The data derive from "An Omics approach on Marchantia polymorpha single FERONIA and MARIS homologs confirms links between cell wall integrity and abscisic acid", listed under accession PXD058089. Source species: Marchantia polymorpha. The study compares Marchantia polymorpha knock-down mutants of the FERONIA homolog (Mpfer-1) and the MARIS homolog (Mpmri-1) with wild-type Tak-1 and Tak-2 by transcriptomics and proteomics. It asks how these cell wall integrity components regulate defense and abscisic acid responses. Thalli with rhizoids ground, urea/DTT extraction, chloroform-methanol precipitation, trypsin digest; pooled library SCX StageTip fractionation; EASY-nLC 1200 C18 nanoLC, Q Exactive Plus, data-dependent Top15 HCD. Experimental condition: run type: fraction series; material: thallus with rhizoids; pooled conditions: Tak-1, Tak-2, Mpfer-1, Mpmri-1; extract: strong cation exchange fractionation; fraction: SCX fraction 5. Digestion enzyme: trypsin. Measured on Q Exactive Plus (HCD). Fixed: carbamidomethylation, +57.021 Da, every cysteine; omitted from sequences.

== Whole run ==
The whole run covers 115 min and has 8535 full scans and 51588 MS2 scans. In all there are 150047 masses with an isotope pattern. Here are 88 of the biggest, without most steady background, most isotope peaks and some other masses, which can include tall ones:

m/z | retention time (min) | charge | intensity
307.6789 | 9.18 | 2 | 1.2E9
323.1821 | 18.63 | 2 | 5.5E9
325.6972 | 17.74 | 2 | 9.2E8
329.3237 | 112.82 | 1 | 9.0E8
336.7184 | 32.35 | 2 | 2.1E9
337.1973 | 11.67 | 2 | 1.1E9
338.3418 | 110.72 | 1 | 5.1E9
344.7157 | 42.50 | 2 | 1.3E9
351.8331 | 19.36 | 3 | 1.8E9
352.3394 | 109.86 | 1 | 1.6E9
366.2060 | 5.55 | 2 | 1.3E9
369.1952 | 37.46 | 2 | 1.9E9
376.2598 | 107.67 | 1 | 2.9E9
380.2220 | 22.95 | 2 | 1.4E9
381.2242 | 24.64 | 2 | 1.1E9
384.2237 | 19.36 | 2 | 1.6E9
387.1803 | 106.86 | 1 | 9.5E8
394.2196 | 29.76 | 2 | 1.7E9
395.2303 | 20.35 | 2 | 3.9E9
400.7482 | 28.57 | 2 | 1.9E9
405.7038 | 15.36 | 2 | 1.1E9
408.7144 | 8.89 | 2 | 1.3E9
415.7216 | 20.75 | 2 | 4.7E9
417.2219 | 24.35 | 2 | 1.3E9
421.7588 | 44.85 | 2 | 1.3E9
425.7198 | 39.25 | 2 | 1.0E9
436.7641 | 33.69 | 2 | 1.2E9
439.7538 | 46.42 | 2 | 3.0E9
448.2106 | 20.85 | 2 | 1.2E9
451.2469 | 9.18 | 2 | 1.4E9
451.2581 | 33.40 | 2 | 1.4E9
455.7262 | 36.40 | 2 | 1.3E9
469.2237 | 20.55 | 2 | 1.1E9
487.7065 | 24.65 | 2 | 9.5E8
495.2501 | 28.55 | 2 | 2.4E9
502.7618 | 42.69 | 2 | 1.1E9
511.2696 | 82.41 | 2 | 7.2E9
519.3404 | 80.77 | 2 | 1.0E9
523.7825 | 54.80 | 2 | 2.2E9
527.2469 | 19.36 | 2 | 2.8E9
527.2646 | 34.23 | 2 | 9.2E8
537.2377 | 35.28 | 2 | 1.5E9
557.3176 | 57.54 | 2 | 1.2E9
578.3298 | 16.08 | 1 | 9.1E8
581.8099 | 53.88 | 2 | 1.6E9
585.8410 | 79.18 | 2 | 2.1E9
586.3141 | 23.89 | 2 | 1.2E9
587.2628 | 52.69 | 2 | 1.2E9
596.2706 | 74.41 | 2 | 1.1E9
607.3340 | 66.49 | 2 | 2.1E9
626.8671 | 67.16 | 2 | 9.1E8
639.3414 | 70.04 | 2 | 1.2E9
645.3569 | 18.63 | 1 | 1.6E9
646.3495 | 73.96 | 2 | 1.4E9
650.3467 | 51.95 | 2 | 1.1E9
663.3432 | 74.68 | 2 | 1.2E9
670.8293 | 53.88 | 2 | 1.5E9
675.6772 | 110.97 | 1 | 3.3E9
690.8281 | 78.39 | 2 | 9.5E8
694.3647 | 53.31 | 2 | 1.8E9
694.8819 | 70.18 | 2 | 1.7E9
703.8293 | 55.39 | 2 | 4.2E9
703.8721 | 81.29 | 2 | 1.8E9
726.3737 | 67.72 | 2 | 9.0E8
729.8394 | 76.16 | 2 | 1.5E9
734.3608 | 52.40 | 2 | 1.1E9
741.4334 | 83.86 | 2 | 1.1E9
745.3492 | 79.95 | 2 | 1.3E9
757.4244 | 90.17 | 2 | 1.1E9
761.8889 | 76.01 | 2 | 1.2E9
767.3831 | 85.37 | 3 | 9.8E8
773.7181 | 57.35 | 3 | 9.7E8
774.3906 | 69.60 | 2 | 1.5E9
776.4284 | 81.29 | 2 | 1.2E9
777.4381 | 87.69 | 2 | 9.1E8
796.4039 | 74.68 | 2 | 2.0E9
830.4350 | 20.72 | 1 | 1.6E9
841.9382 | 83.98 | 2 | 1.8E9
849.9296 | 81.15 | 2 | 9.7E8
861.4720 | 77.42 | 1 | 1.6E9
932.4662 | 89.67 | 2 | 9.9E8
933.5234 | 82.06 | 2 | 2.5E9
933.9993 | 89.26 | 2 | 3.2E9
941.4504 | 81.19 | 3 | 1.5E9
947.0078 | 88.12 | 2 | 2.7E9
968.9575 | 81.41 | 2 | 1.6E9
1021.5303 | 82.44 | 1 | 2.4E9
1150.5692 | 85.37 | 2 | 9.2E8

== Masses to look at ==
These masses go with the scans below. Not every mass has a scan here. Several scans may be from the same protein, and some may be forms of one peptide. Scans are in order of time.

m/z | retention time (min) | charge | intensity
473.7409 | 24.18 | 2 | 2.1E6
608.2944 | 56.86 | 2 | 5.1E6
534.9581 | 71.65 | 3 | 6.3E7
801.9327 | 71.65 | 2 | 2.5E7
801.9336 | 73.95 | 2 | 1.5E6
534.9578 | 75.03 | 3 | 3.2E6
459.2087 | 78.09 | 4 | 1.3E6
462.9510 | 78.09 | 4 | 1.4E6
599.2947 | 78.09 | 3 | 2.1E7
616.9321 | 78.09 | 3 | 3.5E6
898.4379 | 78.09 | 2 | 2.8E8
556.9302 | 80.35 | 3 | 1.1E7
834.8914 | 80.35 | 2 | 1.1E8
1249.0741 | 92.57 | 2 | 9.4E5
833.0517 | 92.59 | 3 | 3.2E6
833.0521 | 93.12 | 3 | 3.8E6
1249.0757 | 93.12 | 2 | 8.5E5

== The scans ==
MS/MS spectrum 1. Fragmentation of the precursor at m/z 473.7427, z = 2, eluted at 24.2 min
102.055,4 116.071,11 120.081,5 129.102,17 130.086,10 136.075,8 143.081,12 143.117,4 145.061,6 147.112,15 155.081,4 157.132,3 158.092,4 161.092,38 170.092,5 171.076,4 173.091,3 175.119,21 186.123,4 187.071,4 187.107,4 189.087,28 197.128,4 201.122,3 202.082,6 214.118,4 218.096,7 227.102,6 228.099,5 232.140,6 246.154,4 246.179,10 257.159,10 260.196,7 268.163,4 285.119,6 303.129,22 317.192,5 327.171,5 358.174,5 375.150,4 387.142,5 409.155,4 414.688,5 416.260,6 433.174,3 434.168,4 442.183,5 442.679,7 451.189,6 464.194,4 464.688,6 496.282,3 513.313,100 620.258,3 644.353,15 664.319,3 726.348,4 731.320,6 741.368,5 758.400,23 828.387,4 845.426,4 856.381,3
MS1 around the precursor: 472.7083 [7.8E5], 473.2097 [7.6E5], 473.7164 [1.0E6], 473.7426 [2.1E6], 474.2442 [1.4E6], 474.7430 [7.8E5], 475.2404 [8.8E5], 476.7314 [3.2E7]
Ranked matches:
1) TSNMPVAAR (0.99)
Fragment assignments: 175.119 y1 | 246.154 y2 | 317.192 y3 | 416.260 y4 | 513.313 y5 | 257.159 y5^2 | 644.353 y6 | 758.400 y7 | 845.426 y8 | 189.087 b2 | 303.129 b3 | 434.168 b4 | 158.092 y1-NH3 | 496.282 y5-NH3 | 741.368 y7-NH3 | 171.076 b2-H2O | 285.119 b3-H2O | 161.092 a2 | 143.081 internal AA | 197.128 internal PV | 202.082 internal SN | 268.163 internal PVA

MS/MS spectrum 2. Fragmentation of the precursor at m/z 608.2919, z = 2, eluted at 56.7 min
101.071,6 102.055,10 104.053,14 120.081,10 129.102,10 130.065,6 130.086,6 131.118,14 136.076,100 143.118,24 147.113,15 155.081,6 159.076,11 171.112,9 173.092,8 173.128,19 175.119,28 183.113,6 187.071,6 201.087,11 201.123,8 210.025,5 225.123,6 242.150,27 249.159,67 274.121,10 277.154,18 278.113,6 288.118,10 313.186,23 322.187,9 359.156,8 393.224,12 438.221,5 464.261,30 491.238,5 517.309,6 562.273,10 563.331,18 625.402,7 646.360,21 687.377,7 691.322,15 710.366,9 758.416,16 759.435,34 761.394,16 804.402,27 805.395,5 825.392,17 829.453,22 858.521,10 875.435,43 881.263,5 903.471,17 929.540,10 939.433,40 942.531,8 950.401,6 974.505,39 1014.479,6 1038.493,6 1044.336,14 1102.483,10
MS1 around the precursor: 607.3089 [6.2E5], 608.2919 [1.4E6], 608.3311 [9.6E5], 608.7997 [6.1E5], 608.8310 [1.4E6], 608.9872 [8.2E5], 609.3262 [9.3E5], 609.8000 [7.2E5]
Ranked matches:
1) LYNDM[Oxidation]VAAFR (0.90)
Fragment assignments: 175.119 y1 | 322.187 y2 | 393.224 y3 | 464.261 y4 | 563.331 y5 | 710.366 y6 | 825.392 y7 | 939.433 y8 | 277.154 b2 | 761.394 y7-CH4SO | 875.435 y8-CH4SO | 1038.493 y9-CH4SO | 249.159 a2 | 242.150 internal VAA | 104.053 imm. M | 120.081 imm. F | 136.076 imm. Y
Probable co-eluting peptide: TGEAVLELQTR, 2+, precursor 608.83. Ions: 159.076 b2 | 288.118 b3 | 359.156 b4 | 517.309 y4 | 759.435 y6 | 929.540 y8

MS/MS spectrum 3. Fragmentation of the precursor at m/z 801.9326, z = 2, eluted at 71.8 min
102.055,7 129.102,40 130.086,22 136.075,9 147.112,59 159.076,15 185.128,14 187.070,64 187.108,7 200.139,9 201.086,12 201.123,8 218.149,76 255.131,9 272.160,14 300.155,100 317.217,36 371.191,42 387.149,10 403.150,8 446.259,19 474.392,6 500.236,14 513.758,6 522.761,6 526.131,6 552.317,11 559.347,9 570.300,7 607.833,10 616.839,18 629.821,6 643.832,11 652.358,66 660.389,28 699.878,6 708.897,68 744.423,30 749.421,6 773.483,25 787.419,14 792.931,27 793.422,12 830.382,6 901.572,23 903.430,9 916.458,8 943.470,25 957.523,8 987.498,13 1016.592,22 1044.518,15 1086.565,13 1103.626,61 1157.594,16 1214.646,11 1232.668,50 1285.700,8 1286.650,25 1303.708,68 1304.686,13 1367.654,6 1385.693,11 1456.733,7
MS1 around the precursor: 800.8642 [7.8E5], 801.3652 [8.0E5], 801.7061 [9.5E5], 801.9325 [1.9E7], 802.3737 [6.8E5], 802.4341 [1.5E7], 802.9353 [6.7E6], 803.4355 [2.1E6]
Ranked matches:
1) DALAESDKITLEVAK (0.99)
Fragment assignments: 147.112 y1 | 218.149 y2 | 317.217 y3 | 446.259 y4 | 559.347 y5 | 660.389 y6 | 773.483 y7 | 901.572 y8 | 1016.592 y9 | 1103.626 y10 | 552.317 y10^2 | 1232.668 y11 | 616.839 y11^2 | 1303.708 y12 | 652.358 y12^2 | 708.897 y13^2 | 744.423 y14^2 | 187.070 b2 | 300.155 b3 | 371.191 b4 | 500.236 b5 | 830.382 b8 | 943.470 b9 | 1044.518 b10 | 522.761 b10^2 | 1157.594 b11 | 1286.650 b12 | 643.832 b12^2 | 1385.693 b13 | 1456.733 b14 | 129.102 y1-H2O | 130.086 y1-NH3 | 200.139 y2-H2O | 201.123 y2-NH3 | 1214.646 y11-H2O | 607.833 y11-H2O^2 | 1285.700 y12-H2O | 513.758 b10-H2O^2 | 570.300 b11-H2O^2 | 159.076 a2 | 272.160 a3 | 792.931 prec-H2O^2 | 793.422 prec-NH3^2 | 185.128 internal AL | 201.086 internal AE | 102.055 imm. E

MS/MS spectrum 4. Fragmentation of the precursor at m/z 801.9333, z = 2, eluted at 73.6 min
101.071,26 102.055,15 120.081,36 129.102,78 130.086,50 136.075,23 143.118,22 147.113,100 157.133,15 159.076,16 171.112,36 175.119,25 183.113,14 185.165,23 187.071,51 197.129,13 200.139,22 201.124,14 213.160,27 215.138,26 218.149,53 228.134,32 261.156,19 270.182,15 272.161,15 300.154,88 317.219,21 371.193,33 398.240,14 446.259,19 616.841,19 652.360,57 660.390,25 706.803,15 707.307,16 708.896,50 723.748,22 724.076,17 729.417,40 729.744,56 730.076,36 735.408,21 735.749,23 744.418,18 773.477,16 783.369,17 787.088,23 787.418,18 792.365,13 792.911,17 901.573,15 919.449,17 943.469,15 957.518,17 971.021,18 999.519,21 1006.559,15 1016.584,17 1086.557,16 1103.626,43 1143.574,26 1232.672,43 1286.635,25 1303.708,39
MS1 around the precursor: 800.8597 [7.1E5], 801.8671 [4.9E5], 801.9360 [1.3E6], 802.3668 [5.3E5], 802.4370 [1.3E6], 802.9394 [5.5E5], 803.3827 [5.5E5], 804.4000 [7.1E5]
The same precursor as scan 3, but 2 min later. The peaks in common include scan 3's y9, y10, y11, y11^2, y12, y12^2, y13^2 and y14^2.
Ranked matches:
1) DALAESDKITLEVAK (0.99)
Fragment assignments: 147.113 y1 | 218.149 y2 | 317.219 y3 | 446.259 y4 | 660.390 y6 | 773.477 y7 | 901.573 y8 | 1016.584 y9 | 1103.626 y10 | 1232.672 y11 | 616.841 y11^2 | 1303.708 y12 | 652.360 y12^2 | 708.896 y13^2 | 744.418 y14^2 | 187.071 b2 | 300.154 b3 | 371.193 b4 | 943.469 b9 | 1286.635 b12 | 129.102 y1-H2O | 130.086 y1-NH3 | 200.139 y2-H2O | 201.124 y2-NH3 | 735.408 y14-H2O^2 | 159.076 a2 | 272.161 a3 | 143.118 internal VA-CO | 171.112 internal VA | 197.129 internal IT-H2O | 215.138 internal IT | 102.055 imm. E

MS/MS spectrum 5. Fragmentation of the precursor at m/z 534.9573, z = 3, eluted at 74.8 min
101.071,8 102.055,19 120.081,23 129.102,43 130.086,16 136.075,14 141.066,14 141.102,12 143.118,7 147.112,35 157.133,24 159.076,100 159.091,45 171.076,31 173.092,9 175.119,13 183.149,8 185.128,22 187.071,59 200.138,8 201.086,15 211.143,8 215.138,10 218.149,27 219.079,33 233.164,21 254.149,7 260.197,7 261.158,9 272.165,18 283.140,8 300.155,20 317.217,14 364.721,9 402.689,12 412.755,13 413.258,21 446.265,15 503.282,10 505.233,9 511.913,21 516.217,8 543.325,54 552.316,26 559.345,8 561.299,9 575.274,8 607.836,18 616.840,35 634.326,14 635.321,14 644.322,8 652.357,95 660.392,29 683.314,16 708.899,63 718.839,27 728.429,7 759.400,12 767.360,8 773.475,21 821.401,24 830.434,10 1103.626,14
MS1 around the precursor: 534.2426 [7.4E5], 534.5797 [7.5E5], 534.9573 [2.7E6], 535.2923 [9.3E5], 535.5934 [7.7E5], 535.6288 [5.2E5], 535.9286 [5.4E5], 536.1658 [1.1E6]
The same neutral mass as scan 3, in a different charge state, but 3 min later. The peaks in common include that scan's y5, y6, y7, y10, y10^2, y11^2, y12^2 and y13^2.
Ranked matches:
1) DALAESDKITLEVAK (0.99)
Fragment assignments: 147.112 y1 | 218.149 y2 | 317.217 y3 | 559.345 y5 | 660.392 y6 | 773.475 y7 | 1103.626 y10 | 552.316 y10^2 | 616.840 y11^2 | 652.357 y12^2 | 708.899 y13^2 | 187.071 b2 | 300.155 b3 | 129.102 y1-H2O | 130.086 y1-NH3 | 200.138 y2-H2O | 607.836 y11-H2O^2 | 159.076 a2 | 157.133 internal AL-CO | 173.092 internal AE-CO | 185.128 internal AL | 201.086 internal AE | 215.138 internal IT | 102.055 imm. E

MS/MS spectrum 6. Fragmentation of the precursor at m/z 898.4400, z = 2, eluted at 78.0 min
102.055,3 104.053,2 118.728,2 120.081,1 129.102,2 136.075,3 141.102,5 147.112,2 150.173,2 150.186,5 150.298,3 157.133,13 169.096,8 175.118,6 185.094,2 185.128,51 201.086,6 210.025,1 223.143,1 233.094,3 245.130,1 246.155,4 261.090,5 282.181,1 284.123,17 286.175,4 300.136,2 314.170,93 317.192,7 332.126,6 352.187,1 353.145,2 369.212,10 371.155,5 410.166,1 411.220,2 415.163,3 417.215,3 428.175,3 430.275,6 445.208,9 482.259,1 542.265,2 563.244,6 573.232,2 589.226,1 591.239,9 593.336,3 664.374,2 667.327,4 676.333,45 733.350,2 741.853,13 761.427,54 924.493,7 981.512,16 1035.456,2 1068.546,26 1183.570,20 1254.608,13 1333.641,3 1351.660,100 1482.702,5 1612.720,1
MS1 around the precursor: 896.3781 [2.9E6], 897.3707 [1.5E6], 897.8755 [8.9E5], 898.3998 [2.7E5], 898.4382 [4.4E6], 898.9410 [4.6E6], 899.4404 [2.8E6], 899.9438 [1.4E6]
Ranked matches:
1) LAEMPADSGYPAYLAAR (0.99)
Fragment assignments: 175.118 y1 | 246.155 y2 | 317.192 y3 | 430.275 y4 | 593.336 y5 | 664.374 y6 | 761.427 y7 | 924.493 y8 | 981.512 y9 | 1068.546 y10 | 1183.570 y11 | 1254.608 y12 | 1351.660 y13 | 676.333 y13^2 | 1482.702 y14 | 741.853 y14^2 | 185.128 b2 | 314.170 b3 | 445.208 b4 | 542.265 b5 | 1333.641 y13-H2O | 667.327 y13-H2O^2 | 157.133 a2 | 286.175 a3 | 417.215 a4 | 141.102 internal PA-CO | 169.096 internal PA | 201.086 internal AE | 233.094 internal EM-CO | 261.090 internal EM | 284.123 internal PAD | 300.136 internal MPA | 332.126 internal AEM | 371.155 internal PADS | 415.163 internal MPAD | 428.175 internal PADSG | 591.239 internal PADSGY | 102.055 imm. E | 104.053 imm. M | 136.075 imm. Y

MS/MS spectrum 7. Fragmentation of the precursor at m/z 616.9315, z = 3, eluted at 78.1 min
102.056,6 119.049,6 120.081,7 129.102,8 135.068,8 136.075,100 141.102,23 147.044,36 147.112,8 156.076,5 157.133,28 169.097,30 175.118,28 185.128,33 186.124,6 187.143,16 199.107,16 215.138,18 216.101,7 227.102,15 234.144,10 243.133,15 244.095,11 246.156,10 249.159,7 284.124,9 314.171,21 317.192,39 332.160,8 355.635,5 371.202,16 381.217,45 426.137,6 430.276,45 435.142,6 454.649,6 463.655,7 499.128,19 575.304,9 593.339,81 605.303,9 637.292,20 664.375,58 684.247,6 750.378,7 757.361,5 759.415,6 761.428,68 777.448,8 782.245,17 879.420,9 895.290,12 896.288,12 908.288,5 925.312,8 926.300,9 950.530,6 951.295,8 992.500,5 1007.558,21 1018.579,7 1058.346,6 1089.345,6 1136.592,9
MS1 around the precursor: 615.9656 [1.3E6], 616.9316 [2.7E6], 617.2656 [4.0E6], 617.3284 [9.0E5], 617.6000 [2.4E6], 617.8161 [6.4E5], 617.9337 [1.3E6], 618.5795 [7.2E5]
Compared with scan 6, the neutral mass is about 52.91 Da heavier. Shared peaks include scan 6's b3, y1, y2, y3, y4, y5, y6 and y7.
Ranked matches:
1) LAEMPADSGYPAYLAAR with an iron(III) ion in place of three protons (+52.911 Da); the site is not settled (0.90)
Fragment assignments: 175.118 y1 | 246.156 y2 | 317.192 y3 | 430.276 y4 | 593.339 y5 | 664.375 y6 | 761.428 y7 | 381.217 y7^2 | 185.128 b2 | 314.171 b3 | 157.133 a2 | 141.102 internal PA-CO | 169.097 internal PA | 332.160 internal YPA | 102.056 imm. E | 136.075 imm. Y

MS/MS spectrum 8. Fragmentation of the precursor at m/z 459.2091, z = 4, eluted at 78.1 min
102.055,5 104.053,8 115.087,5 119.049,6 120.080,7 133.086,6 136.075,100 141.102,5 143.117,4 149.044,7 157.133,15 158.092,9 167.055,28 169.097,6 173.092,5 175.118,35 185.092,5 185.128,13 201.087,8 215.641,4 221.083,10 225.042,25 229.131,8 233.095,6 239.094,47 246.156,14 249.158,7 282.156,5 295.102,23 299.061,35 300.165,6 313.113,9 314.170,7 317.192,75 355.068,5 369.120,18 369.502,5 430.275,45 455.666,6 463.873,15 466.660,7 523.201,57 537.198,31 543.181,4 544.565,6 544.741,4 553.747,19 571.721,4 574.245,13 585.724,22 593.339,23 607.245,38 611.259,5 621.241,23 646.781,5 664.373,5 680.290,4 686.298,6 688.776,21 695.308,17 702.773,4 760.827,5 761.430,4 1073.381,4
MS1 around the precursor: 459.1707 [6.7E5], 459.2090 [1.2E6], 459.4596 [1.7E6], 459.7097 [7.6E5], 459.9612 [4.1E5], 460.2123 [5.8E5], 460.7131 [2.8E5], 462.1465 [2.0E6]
Against scan 6, the neutral mass is about 37.94 Da heavier. The peaks in common include scan 6's b3, y1, y2, y3, y4, y5, y6 and y7. Shifted by that mass, divided by the ion's charge: scan 6's y13^2 to 695.308, y14^2 to 760.827.
Ranked matches:
1) LAEMPADSGYPAYLAAR with a calcium ion in place of two protons (+37.947 Da) (unlocalised) (0.90)
Fragment assignments: 175.118 y1 | 246.156 y2 | 317.192 y3 | 430.275 y4 | 215.641 y4^2 | 593.339 y5 | 664.373 y6 | 761.430 y7 | 611.259 y11^2 | 646.781 y12^2 | 695.308 y13^2 | 760.827 y14^2 | 185.128 b2 | 314.170 b3 | 1073.381 b10 | 158.092 y1-NH3 | 229.131 y2-NH3 | 300.165 y3-NH3 | 686.298 y13-H2O^2 | 157.133 a2 | 141.102 internal PA-CO | 169.097 internal PA | 173.092 internal AE-CO | 201.087 internal AE | 102.055 imm. E | 104.053 imm. M | 136.075 imm. Y

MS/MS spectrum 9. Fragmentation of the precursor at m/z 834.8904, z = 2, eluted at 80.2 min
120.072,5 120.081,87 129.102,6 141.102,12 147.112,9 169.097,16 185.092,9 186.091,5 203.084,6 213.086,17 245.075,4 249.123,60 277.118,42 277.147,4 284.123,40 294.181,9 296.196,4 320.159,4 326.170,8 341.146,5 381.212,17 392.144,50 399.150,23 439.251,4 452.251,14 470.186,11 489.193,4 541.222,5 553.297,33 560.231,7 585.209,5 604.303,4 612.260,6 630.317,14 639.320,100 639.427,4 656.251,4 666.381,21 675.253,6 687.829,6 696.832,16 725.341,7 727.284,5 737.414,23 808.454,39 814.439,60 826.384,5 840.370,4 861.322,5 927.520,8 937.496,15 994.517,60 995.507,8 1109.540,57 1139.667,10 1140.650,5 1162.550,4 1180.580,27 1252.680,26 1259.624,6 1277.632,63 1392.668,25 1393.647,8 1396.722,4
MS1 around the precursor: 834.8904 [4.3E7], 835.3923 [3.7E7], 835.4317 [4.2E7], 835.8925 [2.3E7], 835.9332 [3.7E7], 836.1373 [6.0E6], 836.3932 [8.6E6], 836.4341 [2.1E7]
Ranked matches:
1) FEDPADGEAALTASFK (0.99)
Fragment assignments: 147.112 y1 | 294.181 y2 | 381.212 y3 | 452.251 y4 | 553.297 y5 | 666.381 y6 | 737.414 y7 | 808.454 y8 | 937.496 y9 | 994.517 y10 | 1109.540 y11 | 1180.580 y12 | 1277.632 y13 | 639.320 y13^2 | 1392.668 y14 | 696.832 y14^2 | 277.118 b2 | 392.144 b3 | 489.193 b4 | 560.231 b5 | 675.253 b6 | 861.322 b8 | 129.102 y1-H2O | 1259.624 y13-H2O | 630.317 y13-H2O^2 | 687.829 y14-H2O^2 | 249.123 a2 | 141.102 internal PA-CO | 169.097 internal PA | 185.092 internal DP-CO | 213.086 internal DP | 245.075 internal ED | 284.123 internal DPA | 341.146 internal PADG | 399.150 internal DPAD | 470.186 internal PADGE | 541.222 internal PADGEA | 120.081 imm. F
Probable co-eluting peptide: AMAGSPDLIPISGEVGR, 2+, precursor 835.43. Ions: 203.084 b2 | 604.303 y6 | 814.439 y8 | 927.520 y9 | 1252.680 y12

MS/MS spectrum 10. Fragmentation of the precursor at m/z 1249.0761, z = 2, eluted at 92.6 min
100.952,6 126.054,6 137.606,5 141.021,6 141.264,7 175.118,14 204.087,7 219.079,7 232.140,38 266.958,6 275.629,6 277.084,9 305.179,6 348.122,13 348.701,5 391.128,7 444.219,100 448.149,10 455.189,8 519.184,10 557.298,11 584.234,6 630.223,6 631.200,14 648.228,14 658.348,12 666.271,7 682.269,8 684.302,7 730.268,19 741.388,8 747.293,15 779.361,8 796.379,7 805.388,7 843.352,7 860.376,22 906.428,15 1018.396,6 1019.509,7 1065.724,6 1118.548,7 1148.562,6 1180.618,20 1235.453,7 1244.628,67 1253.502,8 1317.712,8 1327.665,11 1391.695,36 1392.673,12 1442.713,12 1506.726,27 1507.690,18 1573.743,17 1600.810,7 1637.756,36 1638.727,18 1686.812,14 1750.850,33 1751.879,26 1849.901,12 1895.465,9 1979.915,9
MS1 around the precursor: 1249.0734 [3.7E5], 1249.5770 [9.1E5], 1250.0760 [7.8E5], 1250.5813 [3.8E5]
Ranked matches:
1) GNEM[Oxidation]AEVLMDFPQLTM[Oxidation]TLPDGR (0.99)
Fragment assignments: 175.118 y1 | 232.140 y2 | 444.219 y4 | 557.298 y5 | 658.348 y6 | 805.388 y7 | 906.428 y8 | 1019.509 y9 | 1244.628 y11 | 1391.695 y12 | 1506.726 y13 | 1637.756 y14 | 1750.850 y15 | 1849.901 y16 | 448.149 b4 | 519.184 b5 | 648.228 b6 | 747.293 b7 | 860.376 b8 | 1253.502 b11 | 741.388 y7-CH4SO | 1442.713 y13-CH4SO | 455.189 b5-CH4SO | 630.223 b6-H2O | 631.200 b6-NH3 | 730.268 b7-NH3 | 796.379 b8-CH4SO | 843.352 b8-NH3 | 219.079 internal M[Oxidation]A | 277.084 internal EM[Oxidation] | 348.122 internal EM[Oxidation]A | 391.128 internal NEM[Oxidation]

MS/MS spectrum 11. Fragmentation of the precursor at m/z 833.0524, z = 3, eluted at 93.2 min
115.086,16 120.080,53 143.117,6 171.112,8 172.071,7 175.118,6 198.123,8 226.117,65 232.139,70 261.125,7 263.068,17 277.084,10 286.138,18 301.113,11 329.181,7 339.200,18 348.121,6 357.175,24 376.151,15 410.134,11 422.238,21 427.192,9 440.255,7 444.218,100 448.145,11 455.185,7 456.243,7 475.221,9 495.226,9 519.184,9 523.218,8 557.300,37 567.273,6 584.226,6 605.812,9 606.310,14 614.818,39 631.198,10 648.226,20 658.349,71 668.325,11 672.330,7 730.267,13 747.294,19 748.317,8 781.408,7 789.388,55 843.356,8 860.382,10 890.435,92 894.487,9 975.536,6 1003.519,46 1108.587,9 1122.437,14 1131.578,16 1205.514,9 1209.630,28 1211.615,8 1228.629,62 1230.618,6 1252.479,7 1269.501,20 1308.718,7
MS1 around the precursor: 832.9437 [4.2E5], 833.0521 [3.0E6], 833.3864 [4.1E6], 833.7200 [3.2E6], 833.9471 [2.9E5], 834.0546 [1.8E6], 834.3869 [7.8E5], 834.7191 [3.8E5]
Same neutral mass as scan 10, at another charge. A modification may sit on another residue here, which would move the fragments between the two sites. The peaks in common include scan 10's b6, b7, b8, y1, y2, y4, y5 and y6.
Ranked matches:
1) GNEM[Oxidation]AEVLM[Oxidation]DFPQLTMTLPDGR (0.99)
Fragment assignments: 175.118 y1 | 232.139 y2 | 444.218 y4 | 557.300 y5 | 658.349 y6 | 789.388 y7 | 890.435 y8 | 1003.519 y9 | 1131.578 y10 | 1228.629 y11 | 614.818 y11^2 | 172.071 b2 | 301.113 b3 | 448.145 b4 | 519.184 b5 | 648.226 b6 | 747.294 b7 | 860.382 b8 | 1122.437 b10 | 1269.501 b11 | 427.192 y4-NH3 | 605.812 y11-H2O^2 | 606.310 y11-NH3^2 | 455.185 b5-CH4SO | 584.226 b6-CH4SO | 631.198 b6-NH3 | 730.267 b7-NH3 | 843.356 b8-NH3 | 1205.514 b11-CH4SO | 1252.479 b11-NH3 | 198.123 internal PQ-CO | 226.117 internal PQ | 261.125 internal LM[Oxidation] | 263.068 internal M[Oxidation]D | 277.084 internal EM[Oxidation] | 339.200 internal PQL | 348.121 internal EM[Oxidation]A | 376.151 internal LM[Oxidation]D | 410.134 internal M[Oxidation]DF | 475.221 internal VLM[Oxidation]D | 523.218 internal LM[Oxidation]DF | 120.080 imm. F
Probable co-eluting peptide: VADAVTDVLLTTFDGK, 2+, precursor 832.94. Ions: 171.112 b2 | 286.138 b3 | 357.175 b4 | 456.243 b5 | 567.273 y5 | 668.325 y6 | 781.408 y7 | 894.487 y8 | 1108.587 y10 | 1209.630 y11

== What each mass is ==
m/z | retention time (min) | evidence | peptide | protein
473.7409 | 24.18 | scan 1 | TSNMPVAAR | V-type proton ATPase catalytic subunit A (A0A176VMB8)
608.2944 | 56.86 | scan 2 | LYNDM[Oxidation]VAAFR | V-type proton ATPase catalytic subunit A (A0A176VMB8)
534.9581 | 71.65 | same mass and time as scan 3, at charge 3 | DALAESDKITLEVAK | V-type proton ATPase catalytic subunit A (A0A176VMB8)
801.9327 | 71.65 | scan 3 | DALAESDKITLEVAK | V-type proton ATPase catalytic subunit A (A0A176VMB8)
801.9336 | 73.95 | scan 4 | DALAESDKITLEVAK | V-type proton ATPase catalytic subunit A (A0A176VMB8)
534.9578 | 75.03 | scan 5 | DALAESDKITLEVAK | V-type proton ATPase catalytic subunit A (A0A176VMB8)
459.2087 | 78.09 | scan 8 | LAEMPADSGYPAYLAAR, carrying a calcium ion in place of two protons (+37.947 Da) at an undetermined site | V-type proton ATPase catalytic subunit A (A0A176VMB8)
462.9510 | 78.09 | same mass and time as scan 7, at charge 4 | LAEMPADSGYPAYLAAR and an iron(III) ion in place of three protons (+52.911 Da), position not fixed by the fragments | V-type proton ATPase catalytic subunit A (A0A176VMB8)
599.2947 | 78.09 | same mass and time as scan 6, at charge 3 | LAEMPADSGYPAYLAAR | V-type proton ATPase catalytic subunit A (A0A176VMB8)
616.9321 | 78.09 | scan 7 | LAEMPADSGYPAYLAAR plus an iron(III) ion in place of three protons (+52.911 Da), site not determined | V-type proton ATPase catalytic subunit A (A0A176VMB8)
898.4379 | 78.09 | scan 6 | LAEMPADSGYPAYLAAR | V-type proton ATPase catalytic subunit A (A0A176VMB8)
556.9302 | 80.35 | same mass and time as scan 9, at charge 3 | FEDPADGEAALTASFK | V-type proton ATPase catalytic subunit A (A0A176VMB8)
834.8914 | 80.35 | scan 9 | FEDPADGEAALTASFK | V-type proton ATPase catalytic subunit A (A0A176VMB8)
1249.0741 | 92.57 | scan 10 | GNEM[Oxidation]AEVLMDFPQLTM[Oxidation]TLPDGR | V-type proton ATPase catalytic subunit A (A0A176VMB8)
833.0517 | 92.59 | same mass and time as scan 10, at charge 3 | GNEM[Oxidation]AEVLMDFPQLTM[Oxidation]TLPDGR | V-type proton ATPase catalytic subunit A (A0A176VMB8)
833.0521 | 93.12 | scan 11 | GNEM[Oxidation]AEVLM[Oxidation]DFPQLTMTLPDGR | V-type proton ATPase catalytic subunit A (A0A176VMB8)
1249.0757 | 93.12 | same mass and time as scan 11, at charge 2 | GNEM[Oxidation]AEVLM[Oxidation]DFPQLTMTLPDGR | V-type proton ATPase catalytic subunit A (A0A176VMB8)

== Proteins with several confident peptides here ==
- Scans 1, 2, 3, 4, 5, 6, 7, 8, 9, 10 and 11: 6 peptides of V-type proton ATPase catalytic subunit A (AXG93_3506s1250, A0A176VMB8). These scans cover residues 317-338, 352-360, 402-418, 536-550, 624-639 and 641-650 of its 1372 residues.